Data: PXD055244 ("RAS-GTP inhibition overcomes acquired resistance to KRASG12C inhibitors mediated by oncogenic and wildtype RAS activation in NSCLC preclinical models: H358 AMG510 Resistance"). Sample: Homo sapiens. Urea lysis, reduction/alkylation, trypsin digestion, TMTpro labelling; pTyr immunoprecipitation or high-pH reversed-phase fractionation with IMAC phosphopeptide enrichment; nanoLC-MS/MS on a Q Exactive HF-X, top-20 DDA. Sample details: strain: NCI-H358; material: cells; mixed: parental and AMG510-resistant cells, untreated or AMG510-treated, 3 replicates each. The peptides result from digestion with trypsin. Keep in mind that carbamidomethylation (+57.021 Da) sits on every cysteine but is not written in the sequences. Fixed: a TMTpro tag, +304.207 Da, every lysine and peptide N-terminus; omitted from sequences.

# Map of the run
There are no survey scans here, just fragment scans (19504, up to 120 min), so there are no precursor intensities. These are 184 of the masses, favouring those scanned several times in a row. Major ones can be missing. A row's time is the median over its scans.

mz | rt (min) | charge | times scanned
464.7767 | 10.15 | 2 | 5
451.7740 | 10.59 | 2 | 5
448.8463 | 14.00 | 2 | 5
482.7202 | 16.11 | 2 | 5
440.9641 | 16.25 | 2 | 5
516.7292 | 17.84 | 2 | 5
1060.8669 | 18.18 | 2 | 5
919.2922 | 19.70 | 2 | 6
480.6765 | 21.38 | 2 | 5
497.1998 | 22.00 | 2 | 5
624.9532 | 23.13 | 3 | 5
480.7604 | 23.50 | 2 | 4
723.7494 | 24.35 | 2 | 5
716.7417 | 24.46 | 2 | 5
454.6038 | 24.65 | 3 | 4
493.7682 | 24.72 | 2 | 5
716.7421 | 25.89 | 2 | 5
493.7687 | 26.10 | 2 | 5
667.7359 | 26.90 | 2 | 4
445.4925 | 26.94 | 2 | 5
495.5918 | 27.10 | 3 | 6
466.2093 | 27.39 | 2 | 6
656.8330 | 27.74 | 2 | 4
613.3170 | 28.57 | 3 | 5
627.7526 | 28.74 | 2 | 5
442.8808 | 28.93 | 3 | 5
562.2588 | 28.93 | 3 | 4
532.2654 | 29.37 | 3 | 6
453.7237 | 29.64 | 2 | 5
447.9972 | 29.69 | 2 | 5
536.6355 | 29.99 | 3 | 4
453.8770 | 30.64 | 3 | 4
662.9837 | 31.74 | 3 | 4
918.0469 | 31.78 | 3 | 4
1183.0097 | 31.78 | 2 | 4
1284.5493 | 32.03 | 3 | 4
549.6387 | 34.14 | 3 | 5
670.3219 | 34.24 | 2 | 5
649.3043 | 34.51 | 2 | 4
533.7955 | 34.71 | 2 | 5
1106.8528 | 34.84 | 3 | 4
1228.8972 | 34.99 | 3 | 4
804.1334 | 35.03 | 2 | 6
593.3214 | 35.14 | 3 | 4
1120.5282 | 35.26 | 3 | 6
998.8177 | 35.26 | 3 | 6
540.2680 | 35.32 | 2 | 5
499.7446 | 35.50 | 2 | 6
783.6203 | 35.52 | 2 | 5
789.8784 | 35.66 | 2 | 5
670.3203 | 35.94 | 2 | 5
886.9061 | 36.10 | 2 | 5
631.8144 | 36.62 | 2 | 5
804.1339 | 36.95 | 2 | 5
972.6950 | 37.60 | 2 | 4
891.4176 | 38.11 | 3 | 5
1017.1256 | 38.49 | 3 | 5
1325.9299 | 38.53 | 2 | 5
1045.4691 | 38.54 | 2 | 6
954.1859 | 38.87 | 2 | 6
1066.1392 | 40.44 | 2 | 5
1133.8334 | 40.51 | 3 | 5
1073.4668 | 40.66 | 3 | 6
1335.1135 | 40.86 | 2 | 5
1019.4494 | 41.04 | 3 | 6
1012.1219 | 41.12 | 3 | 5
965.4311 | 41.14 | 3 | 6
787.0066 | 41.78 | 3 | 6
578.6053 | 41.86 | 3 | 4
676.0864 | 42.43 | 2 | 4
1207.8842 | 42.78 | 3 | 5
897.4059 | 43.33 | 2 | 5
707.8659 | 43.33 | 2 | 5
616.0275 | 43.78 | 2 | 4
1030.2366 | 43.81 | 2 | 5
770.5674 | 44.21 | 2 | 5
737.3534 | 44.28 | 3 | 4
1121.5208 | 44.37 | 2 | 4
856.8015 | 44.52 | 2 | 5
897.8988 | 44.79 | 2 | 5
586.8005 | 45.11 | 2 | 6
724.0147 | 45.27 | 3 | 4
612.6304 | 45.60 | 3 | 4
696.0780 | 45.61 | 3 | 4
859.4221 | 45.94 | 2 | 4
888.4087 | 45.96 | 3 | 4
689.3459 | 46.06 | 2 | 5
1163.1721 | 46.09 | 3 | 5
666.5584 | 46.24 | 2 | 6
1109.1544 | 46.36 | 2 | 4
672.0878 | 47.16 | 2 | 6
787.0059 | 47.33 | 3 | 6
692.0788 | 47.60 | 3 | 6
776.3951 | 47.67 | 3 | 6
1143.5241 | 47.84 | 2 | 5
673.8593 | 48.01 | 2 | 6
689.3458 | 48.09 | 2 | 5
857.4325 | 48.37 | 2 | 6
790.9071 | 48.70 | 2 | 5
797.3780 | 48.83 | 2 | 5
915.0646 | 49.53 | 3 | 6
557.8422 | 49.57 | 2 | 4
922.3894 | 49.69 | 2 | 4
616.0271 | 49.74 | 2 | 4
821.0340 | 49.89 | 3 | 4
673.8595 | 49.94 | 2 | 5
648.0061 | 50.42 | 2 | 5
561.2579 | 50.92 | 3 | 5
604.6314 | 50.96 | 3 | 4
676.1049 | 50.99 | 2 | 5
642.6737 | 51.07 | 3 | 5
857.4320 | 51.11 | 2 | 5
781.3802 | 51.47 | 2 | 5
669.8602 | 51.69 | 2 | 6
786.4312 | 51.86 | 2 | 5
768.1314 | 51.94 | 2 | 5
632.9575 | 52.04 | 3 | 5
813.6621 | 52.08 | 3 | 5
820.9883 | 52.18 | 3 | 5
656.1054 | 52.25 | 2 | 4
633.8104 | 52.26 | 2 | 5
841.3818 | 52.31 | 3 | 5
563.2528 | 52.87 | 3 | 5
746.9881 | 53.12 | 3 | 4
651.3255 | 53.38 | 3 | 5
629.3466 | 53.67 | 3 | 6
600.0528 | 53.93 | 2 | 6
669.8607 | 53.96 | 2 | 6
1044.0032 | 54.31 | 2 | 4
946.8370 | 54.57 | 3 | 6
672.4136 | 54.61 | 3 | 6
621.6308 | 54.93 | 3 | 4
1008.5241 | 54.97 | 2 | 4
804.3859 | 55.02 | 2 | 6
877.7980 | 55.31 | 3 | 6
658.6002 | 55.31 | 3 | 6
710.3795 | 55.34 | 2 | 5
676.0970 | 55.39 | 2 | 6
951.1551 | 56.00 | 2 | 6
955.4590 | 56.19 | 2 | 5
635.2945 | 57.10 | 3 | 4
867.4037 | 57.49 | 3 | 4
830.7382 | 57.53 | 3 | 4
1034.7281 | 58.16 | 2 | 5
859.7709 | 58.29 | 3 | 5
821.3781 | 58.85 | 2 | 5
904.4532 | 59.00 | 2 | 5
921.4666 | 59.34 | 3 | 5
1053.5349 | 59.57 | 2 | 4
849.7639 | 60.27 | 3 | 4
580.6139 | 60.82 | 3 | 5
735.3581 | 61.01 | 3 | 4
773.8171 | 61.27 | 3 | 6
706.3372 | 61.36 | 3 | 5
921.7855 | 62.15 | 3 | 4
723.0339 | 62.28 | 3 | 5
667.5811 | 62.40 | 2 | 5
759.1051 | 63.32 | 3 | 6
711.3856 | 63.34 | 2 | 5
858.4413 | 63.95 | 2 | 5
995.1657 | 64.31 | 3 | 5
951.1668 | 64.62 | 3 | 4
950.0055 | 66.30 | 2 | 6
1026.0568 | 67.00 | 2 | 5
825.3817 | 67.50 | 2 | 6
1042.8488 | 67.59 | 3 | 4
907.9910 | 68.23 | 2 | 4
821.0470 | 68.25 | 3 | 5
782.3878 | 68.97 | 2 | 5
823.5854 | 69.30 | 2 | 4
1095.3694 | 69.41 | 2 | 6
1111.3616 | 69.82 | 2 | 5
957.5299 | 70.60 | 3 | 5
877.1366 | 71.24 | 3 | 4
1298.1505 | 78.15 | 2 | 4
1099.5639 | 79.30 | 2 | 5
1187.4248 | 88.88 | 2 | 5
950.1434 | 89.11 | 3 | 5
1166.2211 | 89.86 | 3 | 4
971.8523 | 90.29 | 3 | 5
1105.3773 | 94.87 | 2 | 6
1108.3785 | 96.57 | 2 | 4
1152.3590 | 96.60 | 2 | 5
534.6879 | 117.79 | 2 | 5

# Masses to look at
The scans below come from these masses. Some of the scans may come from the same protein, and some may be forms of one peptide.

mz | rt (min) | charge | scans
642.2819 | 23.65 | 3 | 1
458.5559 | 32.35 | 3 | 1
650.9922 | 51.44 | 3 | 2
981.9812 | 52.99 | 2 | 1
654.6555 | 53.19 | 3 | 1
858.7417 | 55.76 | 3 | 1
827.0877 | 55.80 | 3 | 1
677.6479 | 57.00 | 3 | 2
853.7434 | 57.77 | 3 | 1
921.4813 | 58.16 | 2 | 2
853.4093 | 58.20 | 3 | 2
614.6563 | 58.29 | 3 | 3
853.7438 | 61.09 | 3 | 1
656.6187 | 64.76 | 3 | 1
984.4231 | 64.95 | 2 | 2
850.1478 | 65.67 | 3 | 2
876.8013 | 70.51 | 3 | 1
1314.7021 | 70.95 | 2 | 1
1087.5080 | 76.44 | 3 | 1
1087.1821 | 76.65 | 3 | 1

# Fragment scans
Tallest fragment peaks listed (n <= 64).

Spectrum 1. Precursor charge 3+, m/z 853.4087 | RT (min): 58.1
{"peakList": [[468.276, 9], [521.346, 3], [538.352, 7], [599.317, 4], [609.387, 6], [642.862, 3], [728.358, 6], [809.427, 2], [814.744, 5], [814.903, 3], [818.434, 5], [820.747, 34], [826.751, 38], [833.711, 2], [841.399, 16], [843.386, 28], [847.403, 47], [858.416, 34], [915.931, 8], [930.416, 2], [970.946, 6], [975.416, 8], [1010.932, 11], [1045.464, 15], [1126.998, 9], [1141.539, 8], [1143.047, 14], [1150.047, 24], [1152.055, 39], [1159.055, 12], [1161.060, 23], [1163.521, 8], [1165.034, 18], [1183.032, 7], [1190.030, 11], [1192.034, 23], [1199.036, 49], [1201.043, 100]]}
Fragment assignments: precursor-H2O 3+ 847.403, y8 2+ 858.416, precursor-H3PO4 3+ 820.747, b4 843.386, b10 2+ 1010.932, b1 468.276, b9 2+ 975.416, y9 2+ 915.931, y2 538.352, y3 609.387, b3 728.358, b2 599.317, y7 2+ 814.903, y5 2+ 642.862, y4 2+ 521.346, b5 930.416
Call: YMEDSTY[+79.9663]Y[+79.9663]KASK
ID confidence: 70%
Alternative assignments: YMEDST[+79.9663]YY[+79.9663]KASK (25%)
Protein: Focal adhesion kinase 1 (PTK2, Q05397)

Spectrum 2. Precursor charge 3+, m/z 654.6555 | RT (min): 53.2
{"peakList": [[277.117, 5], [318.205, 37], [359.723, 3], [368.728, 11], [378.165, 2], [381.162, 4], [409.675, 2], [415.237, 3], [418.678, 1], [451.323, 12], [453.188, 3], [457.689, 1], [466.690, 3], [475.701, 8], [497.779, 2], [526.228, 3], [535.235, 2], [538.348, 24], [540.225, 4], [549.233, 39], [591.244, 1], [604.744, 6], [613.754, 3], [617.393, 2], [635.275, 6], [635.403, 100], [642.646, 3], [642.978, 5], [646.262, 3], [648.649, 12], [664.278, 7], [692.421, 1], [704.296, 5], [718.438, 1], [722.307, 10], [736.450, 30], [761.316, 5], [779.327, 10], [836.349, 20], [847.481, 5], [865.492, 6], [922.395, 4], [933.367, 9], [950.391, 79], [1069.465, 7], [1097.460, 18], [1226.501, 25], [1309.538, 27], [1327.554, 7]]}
Fragment assignments: y3 635.403, b6 950.391, y3 2+ 318.205, y4 736.450, b9-H2O 1309.538, b8 1226.501, y2 538.348, b5 836.349, b7 1097.460, y1 451.323, precursor-H2O 3+ 648.649, y4 2+ 368.728, b4 779.327, b3 722.307, b6-NH3 933.367, a7 1069.465, b9 1327.554, y5 865.492, b2 635.275, y5-H2O 847.481, FE internal 277.117, b3-H2O 704.296, b4-H2O 761.316, a6 922.395, y4-H2O 2+ 359.723, FET internal 378.165, y6-H2O 2+ 497.779, y3-H2O 617.393, y4-H2O 718.438
Call: Y[+79.9663]SSGGNFETPSK
ID confidence: 99%
Alternative assignments: none
Protein: Occludin (OCLN, Q16625)

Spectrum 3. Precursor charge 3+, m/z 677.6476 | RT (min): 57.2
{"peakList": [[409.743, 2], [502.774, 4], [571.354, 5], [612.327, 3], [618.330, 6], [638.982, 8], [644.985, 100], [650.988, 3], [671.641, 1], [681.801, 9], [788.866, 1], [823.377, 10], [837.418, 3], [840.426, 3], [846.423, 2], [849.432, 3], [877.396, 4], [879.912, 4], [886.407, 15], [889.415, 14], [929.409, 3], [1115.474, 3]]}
Fragment assignments: precursor-H3PO4 3+ 644.985, b13-H3PO4 2+ 823.377, b10 2+ 681.801, y5-H3PO4 571.354, b14-H3PO4 2+ 879.912, b8 2+ 502.774, y7-H3PO4 929.409, y9-H3PO4 1115.474, b6 2+ 409.743, b12 2+ 788.866, precursor-H2O 3+ 671.641
Call: GGVGSRADY[+79.9663]DTLS[+79.9663]LR
ID confidence: 75%
Alternative assignments: GGVGSRADY[+79.9663]DT[+79.9663]LSLR (15%)
Protein: Plakophilin-3 (PKP3, Q9Y446)

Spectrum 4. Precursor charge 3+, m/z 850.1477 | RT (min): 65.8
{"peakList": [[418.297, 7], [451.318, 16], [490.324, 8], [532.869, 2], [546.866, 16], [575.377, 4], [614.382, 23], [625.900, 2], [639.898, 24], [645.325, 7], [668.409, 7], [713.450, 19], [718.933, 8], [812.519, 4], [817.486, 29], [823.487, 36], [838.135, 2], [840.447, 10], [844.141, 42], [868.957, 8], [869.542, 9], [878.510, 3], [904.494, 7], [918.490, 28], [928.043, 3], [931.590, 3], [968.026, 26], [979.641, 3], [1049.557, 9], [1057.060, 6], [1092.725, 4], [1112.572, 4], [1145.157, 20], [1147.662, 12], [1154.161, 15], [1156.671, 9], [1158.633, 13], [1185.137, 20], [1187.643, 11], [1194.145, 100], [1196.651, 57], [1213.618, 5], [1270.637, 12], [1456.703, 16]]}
Fragment assignments: precursor-H2O 3+ 844.141, precursor-H3PO4 3+ 817.486, b11 2+ 918.490, b12 2+ 968.026, b6 2+ 639.898, y2 614.382, y3 713.450, y10 1456.703, y1 451.318, b4 2+ 546.866, y8 1270.637, b9 2+ 840.447, y5 869.542, b13 2+ 1049.557, b10 2+ 868.957, b8 2+ 718.933, b3 2+ 490.324, b1 418.297, b7 2+ 668.409, y13-H2O 2+ 1057.060, y7 1213.618, y6 1112.572, b4 1092.725, b5 2+ 575.377, y4 812.519, b3 979.641
Call: IEKIGEGTY[+79.9663]GVVYK
ID confidence: 99%
Alternative assignments: none
Protein: Cyclin-dependent kinase 1 (CDK1, P06493)

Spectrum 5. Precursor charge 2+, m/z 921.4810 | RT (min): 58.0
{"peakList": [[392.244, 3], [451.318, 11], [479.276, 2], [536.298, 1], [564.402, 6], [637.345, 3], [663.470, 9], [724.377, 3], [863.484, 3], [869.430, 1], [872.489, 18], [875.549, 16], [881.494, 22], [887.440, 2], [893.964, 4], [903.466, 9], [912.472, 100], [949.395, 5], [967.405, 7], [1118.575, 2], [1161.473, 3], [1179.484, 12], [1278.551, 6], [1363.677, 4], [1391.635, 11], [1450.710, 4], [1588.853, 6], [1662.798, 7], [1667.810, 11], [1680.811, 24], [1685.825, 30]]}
Fragment assignments: precursor-H2O 2+ 912.472, precursor-H3PO4 2+ 872.489, y5 875.549, b8 1179.484, y1 451.318, b10 1391.635, y3 663.470, b6 967.405, b9 1278.551, y2 564.402, b6-H2O 949.395, y10 1450.710, y9 1363.677, b1 392.244, b8-H2O 1161.473, b5 724.377, b4 637.345, y6 1118.575, b2 479.276, b3 536.298
Call: SSGTSY[+79.9663]PDVLK
ID confidence: 99%
Alternative assignments: none
Protein: Serine protease 1 (PRSS1, P00760, Bos taurus), a common contaminant

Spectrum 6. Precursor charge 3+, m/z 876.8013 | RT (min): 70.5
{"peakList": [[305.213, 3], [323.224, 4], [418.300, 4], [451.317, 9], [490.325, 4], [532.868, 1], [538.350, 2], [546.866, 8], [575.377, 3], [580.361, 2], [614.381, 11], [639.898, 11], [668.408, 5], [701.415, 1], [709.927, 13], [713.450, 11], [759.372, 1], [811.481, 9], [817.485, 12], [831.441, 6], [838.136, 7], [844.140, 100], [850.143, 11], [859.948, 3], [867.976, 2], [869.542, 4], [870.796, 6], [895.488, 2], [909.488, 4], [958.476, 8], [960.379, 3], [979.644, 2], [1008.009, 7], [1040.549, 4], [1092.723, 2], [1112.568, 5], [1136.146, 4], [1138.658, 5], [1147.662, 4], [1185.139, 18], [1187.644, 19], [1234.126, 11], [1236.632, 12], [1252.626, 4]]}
Against scan 4, this peptide measures about 79.96 Da heavier. Shared peaks include that scan's b5 2+, b6 2+, b7 2+, y1, y2, y3, y5 and y6. Moved by the same mass, divided by the ion's charge: that scan's b11 2+ to 958.476, b12 2+ to 1008.009.
Fragment assignments: precursor-H3PO4 3+ 844.140, b8-H3PO4 2+ 709.927, y3 713.450, y2 614.381, b6 2+ 639.898, y1 451.317, b11 2+ 958.476, b4 2+ 546.866, b12 2+ 1008.009, precursor-H2O 3+ 870.796, b9-H3PO4 2+ 831.441, y6 1112.568, b7 2+ 668.408, b13-H3PO4 2+ 1040.549, b11-H3PO4 2+ 909.488, y8-H3PO4 1252.626, y5 869.542, b1 418.300, b3 2+ 490.325, whole tag 305.213, b10-H3PO4 2+ 859.948, b5 2+ 575.377, b4-NH3 2+ 538.350, b4 1092.723, b3 979.644
Call: IEKIGEGT[+79.9663]Y[+79.9663]GVVYK
ID confidence: 99%
Alternative assignments: none
Protein: Cyclin-dependent kinase 1 (CDK1, P06493)

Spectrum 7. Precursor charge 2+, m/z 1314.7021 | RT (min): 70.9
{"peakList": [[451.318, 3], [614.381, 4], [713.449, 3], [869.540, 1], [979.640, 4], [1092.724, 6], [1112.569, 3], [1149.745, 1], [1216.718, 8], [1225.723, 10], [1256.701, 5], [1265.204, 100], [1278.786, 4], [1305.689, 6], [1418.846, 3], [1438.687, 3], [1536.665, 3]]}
Same neutral mass as scan 6, in a different charge state and at about the same time. Shared peaks include scan 6's b3, b4, y1, y2, y3, y5 and y6.
Fragment assignments: precursor-H2O 2+ 1305.689, b4 1092.724, b6 1278.786, y2 614.381, b3 979.640, b8-H3PO4 1418.846, y10 1536.665, y3 713.449, y1 451.318, y6 1112.569, y10-H3PO4 1438.687, b5 1149.745, y5 869.540
Call: IEKIGEGT[+79.9663]Y[+79.9663]GVVYK
ID confidence: 99%
Alternative assignments: none
Protein: Cyclin-dependent kinase 1 (CDK1, P06493)

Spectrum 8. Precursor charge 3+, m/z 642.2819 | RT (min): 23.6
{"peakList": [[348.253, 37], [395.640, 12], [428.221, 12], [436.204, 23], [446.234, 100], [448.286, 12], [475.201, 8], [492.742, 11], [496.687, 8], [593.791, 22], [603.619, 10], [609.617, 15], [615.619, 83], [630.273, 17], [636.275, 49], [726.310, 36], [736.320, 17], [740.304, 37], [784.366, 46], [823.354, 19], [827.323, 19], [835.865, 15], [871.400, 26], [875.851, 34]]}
Fragment assignments: y4 446.234, precursor-H2O 3+ 636.275, y8 784.366, b12 2+ 740.304, y9 871.400, y9 2+ 436.204, b4 823.354, b3 736.320, precursor-H3PO4 3+ 609.617, y4-H2O 428.221
Call: TY[+79.9663]SSSGSSGGSHPSSR
ID confidence: 80%
Alternative assignments: none
Protein: Abl interactor 2 (ABI2, Q9NYB9), if the peptide is right

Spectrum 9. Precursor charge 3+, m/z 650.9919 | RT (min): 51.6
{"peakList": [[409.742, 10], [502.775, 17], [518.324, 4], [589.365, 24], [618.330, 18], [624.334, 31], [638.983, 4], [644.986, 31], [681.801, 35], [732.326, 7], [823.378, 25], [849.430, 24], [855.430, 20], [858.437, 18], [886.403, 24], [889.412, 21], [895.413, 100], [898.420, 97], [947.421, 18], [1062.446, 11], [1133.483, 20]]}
Fragment assignments: b10 2+ 681.801, precursor-H2O 3+ 644.986, b13-H2O 2+ 823.378, y5 589.365, y9 1133.483, y7 947.421, precursor-H3PO4 3+ 618.330, b8 2+ 502.775, y8 1062.446, b6 2+ 409.742, b11 2+ 732.326, b3 518.324
Call: GGVGSRADY[+79.9663]DTLSLR
ID confidence: 90%
Alternative assignments: none
Protein: Plakophilin-3 (PKP3, Q9Y446)

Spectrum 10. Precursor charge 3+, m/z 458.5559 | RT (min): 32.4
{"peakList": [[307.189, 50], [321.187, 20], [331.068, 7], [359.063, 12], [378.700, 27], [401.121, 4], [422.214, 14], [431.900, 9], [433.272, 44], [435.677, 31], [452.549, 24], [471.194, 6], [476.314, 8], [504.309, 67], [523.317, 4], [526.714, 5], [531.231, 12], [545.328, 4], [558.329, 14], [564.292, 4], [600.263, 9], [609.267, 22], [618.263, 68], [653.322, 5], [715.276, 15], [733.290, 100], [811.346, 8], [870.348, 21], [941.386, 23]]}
Fragment assignments: y5 733.290, y4 618.263, b2 504.309, b1 433.272, y6 2+ 435.677, b4 2+ 378.700, precursor-H2O 3+ 452.549, y7 941.386, y6 870.348, b3 2+ 321.187, y5-H2O 715.276, b5 2+ 422.214, y3 531.231, a2 476.314, y7 2+ 471.194, y2-NH3 401.121
Call: QAHDSLY[+79.9663]R
ID confidence: 99%
Alternative assignments: none
Protein: Protein tweety homolog 3 (TTYH3, Q9C0H2)

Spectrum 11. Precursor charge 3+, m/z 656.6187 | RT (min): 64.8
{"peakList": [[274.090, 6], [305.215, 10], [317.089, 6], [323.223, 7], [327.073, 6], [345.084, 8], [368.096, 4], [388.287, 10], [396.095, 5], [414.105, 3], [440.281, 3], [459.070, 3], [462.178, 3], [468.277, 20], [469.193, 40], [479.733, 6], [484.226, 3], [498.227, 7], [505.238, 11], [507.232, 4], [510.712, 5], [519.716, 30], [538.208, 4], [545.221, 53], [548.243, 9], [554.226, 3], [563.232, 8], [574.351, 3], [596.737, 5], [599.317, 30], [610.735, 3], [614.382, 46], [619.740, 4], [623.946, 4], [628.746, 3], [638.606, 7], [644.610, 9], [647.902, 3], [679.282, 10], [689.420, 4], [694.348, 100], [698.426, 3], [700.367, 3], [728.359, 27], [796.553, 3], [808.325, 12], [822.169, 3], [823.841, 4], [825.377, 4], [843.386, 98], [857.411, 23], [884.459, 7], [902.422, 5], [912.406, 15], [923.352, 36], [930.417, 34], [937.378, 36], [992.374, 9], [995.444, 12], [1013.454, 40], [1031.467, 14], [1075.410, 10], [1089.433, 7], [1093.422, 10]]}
Fragment assignments: y2 694.348, b4 843.386, b6-H2O 1013.454, y3 2+ 469.193, y3 937.378, b5 930.417, y4 2+ 519.716, b2 599.317, b3 728.359, b1 468.277, b5-H2O 912.406, b6 1031.467, whole tag 305.215, TY[+79.9663] internal 345.084, y5 2+ 563.232, TY[+79.9663]-CO internal 317.089, TY[+79.9663]-H2O internal 327.073, y4-H2O 2+ 510.712, a5 902.422, b4-H2O 825.377, a1 440.281, y5-H2O 2+ 554.226, a3 700.367
Call: YMEDSTY[+79.9663]Y[+79.9663]K
ID confidence: 95%
Alternative assignments: none
Protein: Focal adhesion kinase 1 (PTK2, Q05397)

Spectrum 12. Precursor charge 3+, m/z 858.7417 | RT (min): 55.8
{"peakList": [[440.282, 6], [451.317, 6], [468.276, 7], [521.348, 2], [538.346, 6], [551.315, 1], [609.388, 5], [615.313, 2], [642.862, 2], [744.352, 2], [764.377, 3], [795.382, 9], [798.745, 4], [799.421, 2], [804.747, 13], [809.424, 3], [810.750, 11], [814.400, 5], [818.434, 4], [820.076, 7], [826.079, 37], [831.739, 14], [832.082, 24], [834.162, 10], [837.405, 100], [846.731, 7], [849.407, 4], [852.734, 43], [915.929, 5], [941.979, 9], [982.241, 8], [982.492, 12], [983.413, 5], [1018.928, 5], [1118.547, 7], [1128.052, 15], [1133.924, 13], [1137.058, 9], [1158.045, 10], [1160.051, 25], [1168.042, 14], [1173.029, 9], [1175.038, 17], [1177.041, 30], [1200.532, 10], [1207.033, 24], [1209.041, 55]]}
Fragment assignments: precursor-CH4SO 3+ 837.405, precursor-H2O 3+ 852.734, precursor-H3PO4 3+ 826.079, b4-CH4SO 795.382, b1 468.276, y2 538.346, a1 440.282, y1 451.317, y3 609.388, b9 2+ 983.413, b10 2+ 1018.928, y9 2+ 915.929, y8-H2O 2+ 849.407, y6 2+ 764.377, y5 2+ 642.862, y4 2+ 521.348, b3 744.352, b2 615.313, b2-CH4SO 551.315
Call: YM[+15.9949]EDSTY[+79.9663]Y[+79.9663]KASK
ID confidence: 70%
Alternative assignments: YM[+15.9949]EDS[+79.9663]TYY[+79.9663]KASK (15%); YM[+15.9949]EDST[+79.9663]YY[+79.9663]KASK (10%)
Protein: Focal adhesion kinase 1 (PTK2, Q05397)

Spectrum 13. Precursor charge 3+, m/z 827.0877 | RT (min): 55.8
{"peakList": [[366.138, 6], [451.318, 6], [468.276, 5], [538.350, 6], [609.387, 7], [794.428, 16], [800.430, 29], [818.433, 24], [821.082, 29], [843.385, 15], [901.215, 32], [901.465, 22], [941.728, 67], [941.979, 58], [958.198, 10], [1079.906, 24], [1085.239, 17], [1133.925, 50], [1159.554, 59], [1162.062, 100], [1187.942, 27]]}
Fragment assignments: precursor-NH3 3+ 821.082, y8 2+ 818.433, b4 843.385, y3 609.387, y2 538.350, y1 451.318, b1 468.276
Call: YMEDSTY[+79.9663]YKASK selected as M+1
ID confidence: 50%
Alternative assignments: YMEDSTYY[+79.9663]KASK selected as M+1 (35%)
Protein: Focal adhesion kinase 1 (PTK2, Q05397)

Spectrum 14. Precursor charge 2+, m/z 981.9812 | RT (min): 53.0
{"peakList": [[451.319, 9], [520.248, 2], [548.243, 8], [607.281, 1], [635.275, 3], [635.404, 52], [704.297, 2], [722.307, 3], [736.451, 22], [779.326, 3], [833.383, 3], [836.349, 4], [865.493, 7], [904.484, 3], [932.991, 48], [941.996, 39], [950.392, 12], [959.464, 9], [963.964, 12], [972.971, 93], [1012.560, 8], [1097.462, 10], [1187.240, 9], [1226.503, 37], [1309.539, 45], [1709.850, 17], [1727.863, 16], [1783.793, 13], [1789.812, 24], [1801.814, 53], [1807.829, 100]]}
Fragment assignments: precursor-NH3 2+ 972.971, y3 635.404, b9-H2O 1309.539, b8 1226.503, y4 736.451, b6 950.392, b7 1097.462, y1 451.319, b1 548.243, y6 1012.560, y5 865.493, b5 836.349, b3 722.307, b2 635.275, b4 779.326, b3-H2O 704.297, a1 520.248, a2 607.281
Call: Y[+79.9663]SSGGNFETPSK selected as M+1
ID confidence: 99%
Alternative assignments: none
Protein: Occludin (OCLN, Q16625)

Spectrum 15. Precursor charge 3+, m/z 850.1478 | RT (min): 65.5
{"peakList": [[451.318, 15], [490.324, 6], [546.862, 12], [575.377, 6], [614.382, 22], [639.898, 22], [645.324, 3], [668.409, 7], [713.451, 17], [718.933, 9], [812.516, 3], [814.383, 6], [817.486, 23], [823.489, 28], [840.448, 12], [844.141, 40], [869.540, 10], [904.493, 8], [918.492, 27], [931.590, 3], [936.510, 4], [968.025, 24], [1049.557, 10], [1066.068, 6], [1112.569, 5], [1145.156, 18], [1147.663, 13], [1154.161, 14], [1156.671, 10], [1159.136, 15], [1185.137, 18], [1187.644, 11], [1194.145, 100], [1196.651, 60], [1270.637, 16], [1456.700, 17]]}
Same precursor as scan 4 and at about the same time. Recurring here: that scan's y1, y2, y3, y4, y5, y6, y8 and y10.
Fragment assignments: precursor-H2O 3+ 844.141, b11 2+ 918.492, b12 2+ 968.025, precursor-H3PO4 3+ 817.486, b6 2+ 639.898, y2 614.382, y3 713.451, y10 1456.700, y8 1270.637, y1 451.318, b9 2+ 840.448, b4 2+ 546.862, y5 869.540, b13 2+ 1049.557, b8 2+ 718.933, b7 2+ 668.409, y13 2+ 1066.068, b3 2+ 490.324, b5 2+ 575.377, y6 1112.569, y4 812.516
Call: IEKIGEGTY[+79.9663]GVVYK
ID confidence: 99%
Alternative assignments: none
Protein: Cyclin-dependent kinase 1 (CDK1, P06493)

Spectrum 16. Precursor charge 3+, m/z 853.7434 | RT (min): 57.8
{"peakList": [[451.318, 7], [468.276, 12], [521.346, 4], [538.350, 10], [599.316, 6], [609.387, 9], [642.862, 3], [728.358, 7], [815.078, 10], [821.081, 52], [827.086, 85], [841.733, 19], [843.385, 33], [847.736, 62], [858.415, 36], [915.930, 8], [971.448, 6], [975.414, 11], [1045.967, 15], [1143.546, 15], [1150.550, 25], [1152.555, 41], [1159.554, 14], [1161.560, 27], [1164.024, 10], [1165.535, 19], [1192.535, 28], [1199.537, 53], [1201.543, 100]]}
Fragment assignments: precursor-NH3 3+ 847.736, y8 2+ 858.415, b4 843.385, y11 2+ 1045.967, b1 468.276, b9 2+ 975.414, y2 538.350, y3 609.387, y9 2+ 915.930, b3 728.358, y1 451.318, y10-H2O 2+ 971.448, b2 599.316, y4 2+ 521.346, y5 2+ 642.862
Call: YMEDSTY[+79.9663]Y[+79.9663]KASK selected as M+1
ID confidence: 90%
Alternative assignments: none
Protein: Focal adhesion kinase 1 (PTK2, Q05397)

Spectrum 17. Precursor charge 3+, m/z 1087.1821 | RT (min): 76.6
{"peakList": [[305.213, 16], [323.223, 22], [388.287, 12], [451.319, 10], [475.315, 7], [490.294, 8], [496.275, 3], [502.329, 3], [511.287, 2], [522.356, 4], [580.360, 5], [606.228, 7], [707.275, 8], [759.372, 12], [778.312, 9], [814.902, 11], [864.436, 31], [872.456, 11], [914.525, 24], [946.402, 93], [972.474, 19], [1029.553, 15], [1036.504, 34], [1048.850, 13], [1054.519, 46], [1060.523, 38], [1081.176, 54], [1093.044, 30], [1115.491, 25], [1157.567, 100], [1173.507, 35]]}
Fragment assignments: b18 2+ 1157.567, y8 946.402, precursor-H2O 3+ 1081.176, precursor-H3PO4 3+ 1054.519, y19 2+ 1173.507, b16 2+ 1036.504, b13 2+ 864.436, b17 2+ 1093.044, b7 914.525, b15 2+ 972.474, whole tag 305.213, b8 1029.553, b12 2+ 814.902, y6 778.312, y5 707.275, b2 475.315, y4 606.228
Call: LGPGGLDDRY[+79.9663]SLVSEQLEPAATSTY[+79.9663]R
ID confidence: 90%
Alternative assignments: none
Protein: Plakophilin-3 (PKP3, Q9Y446)

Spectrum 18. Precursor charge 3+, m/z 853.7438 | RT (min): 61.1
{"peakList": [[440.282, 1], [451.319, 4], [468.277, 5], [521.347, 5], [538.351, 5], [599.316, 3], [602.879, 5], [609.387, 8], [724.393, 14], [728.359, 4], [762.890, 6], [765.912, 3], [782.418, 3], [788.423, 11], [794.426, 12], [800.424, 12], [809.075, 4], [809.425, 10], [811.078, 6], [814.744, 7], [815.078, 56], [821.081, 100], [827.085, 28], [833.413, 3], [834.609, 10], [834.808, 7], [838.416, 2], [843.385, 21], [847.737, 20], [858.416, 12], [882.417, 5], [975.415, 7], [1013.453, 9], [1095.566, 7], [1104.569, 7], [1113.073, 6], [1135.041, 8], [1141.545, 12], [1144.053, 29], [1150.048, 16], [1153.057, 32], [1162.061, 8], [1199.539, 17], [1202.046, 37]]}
Fragment assignments: b4 843.385, precursor-NH3 3+ 847.737, y6 2+ 724.393, y8 2+ 858.416, y8-H3PO4 2+ 809.425, b6-H3PO4 1013.453, y3 609.387, b9 2+ 975.415, y2 538.351, y4 2+ 521.347, b1 468.277, y5 2+ 602.879, y1 451.319, b3 728.359, y7-H3PO4 2+ 765.912, b2 599.316, a1 440.282
Call: YMEDST[+79.9663]Y[+79.9663]YKASK selected as M+1
ID confidence: 65%
Alternative assignments: YMEDST[+79.9663]YY[+79.9663]KASK selected as M+1 (25%)
Protein: Focal adhesion kinase 1 (PTK2, Q05397)

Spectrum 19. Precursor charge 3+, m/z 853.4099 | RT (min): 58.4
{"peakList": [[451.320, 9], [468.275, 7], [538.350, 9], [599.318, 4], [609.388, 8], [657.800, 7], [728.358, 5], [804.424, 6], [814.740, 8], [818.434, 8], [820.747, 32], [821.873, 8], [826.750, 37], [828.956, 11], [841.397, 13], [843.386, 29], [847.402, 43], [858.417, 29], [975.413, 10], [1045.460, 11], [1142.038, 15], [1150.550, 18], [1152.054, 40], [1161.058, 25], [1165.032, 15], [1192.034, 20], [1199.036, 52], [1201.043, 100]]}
Compared with scan 11, this peptide measures about 590.37 Da heavier. The peaks in common include scan 11's b1, b2, b3 and b4. Shifted by that mass, divided by the ion's charge: that scan's y5 2+ to 858.417 (y8 2+ here).
Fragment assignments: precursor-H2O 3+ 847.402, precursor-H3PO4 3+ 820.747, b4 843.386, y8 2+ 858.417, b9 2+ 975.413, y1 451.320, y2 538.350, y3 609.388, b1 468.275, b3 728.358, b2 599.318
Call: YMEDSTY[+79.9663]Y[+79.9663]KASK
ID confidence: 80%
Alternative assignments: YMEDST[+79.9663]Y[+79.9663]YKASK (5%); YMEDS[+79.9663]TY[+79.9663]YKASK (5%)
Protein: Focal adhesion kinase 1 (PTK2, Q05397)

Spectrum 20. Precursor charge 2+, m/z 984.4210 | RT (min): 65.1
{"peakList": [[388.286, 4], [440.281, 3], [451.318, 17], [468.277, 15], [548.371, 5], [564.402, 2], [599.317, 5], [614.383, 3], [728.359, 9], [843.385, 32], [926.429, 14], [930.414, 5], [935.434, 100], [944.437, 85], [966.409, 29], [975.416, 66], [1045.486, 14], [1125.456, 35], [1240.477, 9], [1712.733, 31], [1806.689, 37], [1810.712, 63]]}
The same neutral mass as scan 11, in a different charge state and at about the same time. Shared peaks include that scan's b1, b2, b3, b4 and b5.
Fragment assignments: precursor-H3PO4 2+ 935.434, precursor-H2O 2+ 975.416, y5 1125.456, b4 843.385, y1 451.318, b1 468.277, y6 1240.477, b3 728.359, b5 930.414, b2 599.317, a1 440.281
Call: YMEDSTY[+79.9663]Y[+79.9663]K
ID confidence: 85%
Alternative assignments: YMEDST[+79.9663]Y[+79.9663]YK (10%)
Protein: Focal adhesion kinase 1 (PTK2, Q05397)

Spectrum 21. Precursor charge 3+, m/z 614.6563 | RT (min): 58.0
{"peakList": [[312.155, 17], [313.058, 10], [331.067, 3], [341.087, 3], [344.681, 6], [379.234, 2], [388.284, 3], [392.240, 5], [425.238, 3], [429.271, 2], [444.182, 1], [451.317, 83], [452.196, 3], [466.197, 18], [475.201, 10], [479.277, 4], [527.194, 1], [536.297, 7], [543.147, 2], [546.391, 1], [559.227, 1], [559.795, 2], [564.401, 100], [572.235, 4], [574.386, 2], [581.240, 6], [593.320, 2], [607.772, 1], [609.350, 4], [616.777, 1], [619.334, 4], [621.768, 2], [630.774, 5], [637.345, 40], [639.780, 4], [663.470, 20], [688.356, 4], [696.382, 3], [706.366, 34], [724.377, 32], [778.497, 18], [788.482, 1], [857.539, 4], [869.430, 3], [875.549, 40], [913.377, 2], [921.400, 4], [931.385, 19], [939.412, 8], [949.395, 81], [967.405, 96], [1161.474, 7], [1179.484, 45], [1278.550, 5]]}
Same neutral mass as scan 5, in a different charge state and at about the same time. Shared peaks include that scan's b5, b6, b8, b9, y1, y2, y3 and y5.
Fragment assignments: y2 564.401, b6 967.405, y1 451.317, b6-H2O 949.395, b8 1179.484, b4 637.345, y5 875.549, b5-H2O 706.366, b5 724.377, y3 663.470, y4 778.497, PDV internal 312.155, SY[+79.9663]-H2O internal 313.058, a6 939.412, b8-H2O 1161.474, b3 536.297, b1 392.240, b9 1278.550, y5-H2O 857.539, b2 479.277, a4 609.350, b4-H2O 619.334, Y[+79.9663]P internal 341.087, SY[+79.9663] internal 331.067, a5 696.382, PDVL internal 425.238, y5-H2O 2+ 429.271, SY[+79.9663]PD internal 543.147, y6 2+ 559.795, y2-H2O 546.391
Call: SSGTSY[+79.9663]PDVLK
ID confidence: 99%
Alternative assignments: none
Protein: Serine protease 1 (PRSS1, P00760, Bos taurus), a common contaminant

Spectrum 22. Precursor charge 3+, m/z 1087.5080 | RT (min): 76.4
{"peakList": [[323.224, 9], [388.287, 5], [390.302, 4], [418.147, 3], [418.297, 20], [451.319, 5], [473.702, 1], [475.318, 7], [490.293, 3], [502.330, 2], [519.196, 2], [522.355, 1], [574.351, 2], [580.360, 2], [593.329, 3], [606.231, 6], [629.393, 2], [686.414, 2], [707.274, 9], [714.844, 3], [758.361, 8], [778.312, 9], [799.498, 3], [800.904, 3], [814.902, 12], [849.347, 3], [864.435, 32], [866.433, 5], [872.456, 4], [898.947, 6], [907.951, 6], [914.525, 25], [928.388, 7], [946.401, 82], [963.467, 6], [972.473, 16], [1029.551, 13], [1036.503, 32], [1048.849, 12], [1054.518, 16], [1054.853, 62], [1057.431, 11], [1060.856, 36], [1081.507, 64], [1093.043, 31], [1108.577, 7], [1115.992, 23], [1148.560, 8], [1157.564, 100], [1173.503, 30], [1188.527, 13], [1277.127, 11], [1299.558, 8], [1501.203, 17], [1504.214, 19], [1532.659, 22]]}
Fragment assignments: b18 2+ 1157.564, y8 946.401, precursor-NH3 3+ 1081.507, precursor-H3PO4 3+ isotope 1054.853, b16 2+ 1036.503, b13 2+ 864.435, b17 2+ 1093.043, y19 2+ 1173.503, b7 914.525, y18 2+ 1115.992, y13 1532.659, b1 418.297, precursor-H3PO4 3+ 1054.518, b15 2+ 972.473, b8 1029.551, y10 1188.527, b12 2+ 814.902, y9-H2O 1057.431, b21 2+ 1277.127, y5 707.274, y6 778.312, b18-H2O 2+ 1148.560, y11-NH3 1299.558, b11 2+ 758.361, b2 475.318, y8-H2O 928.388, y4 606.231, b15-H2O 2+ 963.467, b14 2+ 907.951, b14-H2O 2+ 898.947, a1 390.302, b9 2+ 593.329, y7 849.347, b6 799.498, b10 2+ 714.844, y2 418.147, y3 519.196, b4 629.393, b5 686.414, y8 2+ 473.702
Call: LGPGGLDDRY[+79.9663]SLVSEQLEPAATSTY[+79.9663]R selected as M+1
ID confidence: 90%
Alternative assignments: none
Protein: Plakophilin-3 (PKP3, Q9Y446)

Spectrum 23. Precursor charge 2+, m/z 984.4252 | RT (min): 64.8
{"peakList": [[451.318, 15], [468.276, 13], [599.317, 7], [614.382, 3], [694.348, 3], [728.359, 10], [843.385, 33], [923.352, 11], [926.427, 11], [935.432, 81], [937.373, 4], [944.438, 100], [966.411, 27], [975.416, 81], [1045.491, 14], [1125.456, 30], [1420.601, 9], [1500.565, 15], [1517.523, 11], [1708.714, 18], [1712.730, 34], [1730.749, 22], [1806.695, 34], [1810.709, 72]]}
The same neutral mass as scan 11, in a different charge state and at about the same time. Shared peaks include scan 11's b1, b2, b3, b4, y2 and y3.
Fragment assignments: precursor-H3PO4 2+ 935.432, precursor-H2O 2+ 975.416, b4 843.385, y5 1125.456, y1 451.318, y8 1500.565, b1 468.276, b8 1517.523, b3 728.359, b2 599.317, y3 937.373, y2 694.348
Call: YMEDSTY[+79.9663]Y[+79.9663]K
ID confidence: 95%
Alternative assignments: none
Protein: Focal adhesion kinase 1 (PTK2, Q05397)

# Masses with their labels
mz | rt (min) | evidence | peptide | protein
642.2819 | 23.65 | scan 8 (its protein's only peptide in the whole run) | TY[+79.9663]SSSGSSGGSHPSSR (uncertain) | ABI2, if the peptide is right (rests on one peptide)
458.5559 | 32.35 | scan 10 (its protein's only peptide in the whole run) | QAHDSLY[+79.9663]R | TTYH3 (rests on one peptide)
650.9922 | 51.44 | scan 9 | GGVGSRADY[+79.9663]DTLSLR | PKP3
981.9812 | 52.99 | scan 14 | Y[+79.9663]SSGGNFETPSK selected as M+1 | OCLN
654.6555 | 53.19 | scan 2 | Y[+79.9663]SSGGNFETPSK | OCLN
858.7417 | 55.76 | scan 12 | YM[+15.9949]EDSTY[+79.9663]Y[+79.9663]KASK (site uncertain) | PTK2
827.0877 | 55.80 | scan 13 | YMEDSTY[+79.9663]YKASK selected as M+1 (site uncertain) | PTK2
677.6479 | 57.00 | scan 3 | GGVGSRADY[+79.9663]DTLS[+79.9663]LR (site uncertain) | PKP3
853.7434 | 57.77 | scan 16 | YMEDSTY[+79.9663]Y[+79.9663]KASK selected as M+1 | PTK2
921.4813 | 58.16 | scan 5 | SSGTSY[+79.9663]PDVLK | PRSS1 of Bos taurus, a contaminant
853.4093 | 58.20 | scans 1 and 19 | YMEDSTY[+79.9663]Y[+79.9663]KASK (site uncertain) | PTK2
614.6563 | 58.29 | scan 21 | SSGTSY[+79.9663]PDVLK | PRSS1 of Bos taurus, a contaminant
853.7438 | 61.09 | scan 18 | YMEDST[+79.9663]Y[+79.9663]YKASK selected as M+1 (site uncertain) | PTK2
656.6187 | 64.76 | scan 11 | YMEDSTY[+79.9663]Y[+79.9663]K | PTK2
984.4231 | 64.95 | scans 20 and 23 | YMEDSTY[+79.9663]Y[+79.9663]K | PTK2
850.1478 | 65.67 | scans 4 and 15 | IEKIGEGTY[+79.9663]GVVYK | CDK1
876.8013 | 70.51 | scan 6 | IEKIGEGT[+79.9663]Y[+79.9663]GVVYK | CDK1
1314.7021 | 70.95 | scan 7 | IEKIGEGT[+79.9663]Y[+79.9663]GVVYK | CDK1
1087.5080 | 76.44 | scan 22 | LGPGGLDDRY[+79.9663]SLVSEQLEPAATSTY[+79.9663]R selected as M+1 | PKP3
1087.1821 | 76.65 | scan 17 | LGPGGLDDRY[+79.9663]SLVSEQLEPAATSTY[+79.9663]R | PKP3

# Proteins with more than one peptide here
- Scans 1, 11, 12, 13, 16, 18, 19, 20 and 23: 2 peptides of Focal adhesion kinase 1 (PTK2, Q05397). These scans cover residues 570-581 of its 1052 residues.
- Scans 3, 9, 17 and 22: 2 peptides of Plakophilin-3 (PKP3, Q9Y446). These scans cover residues 168-182 and 186-211 of its 797 residues.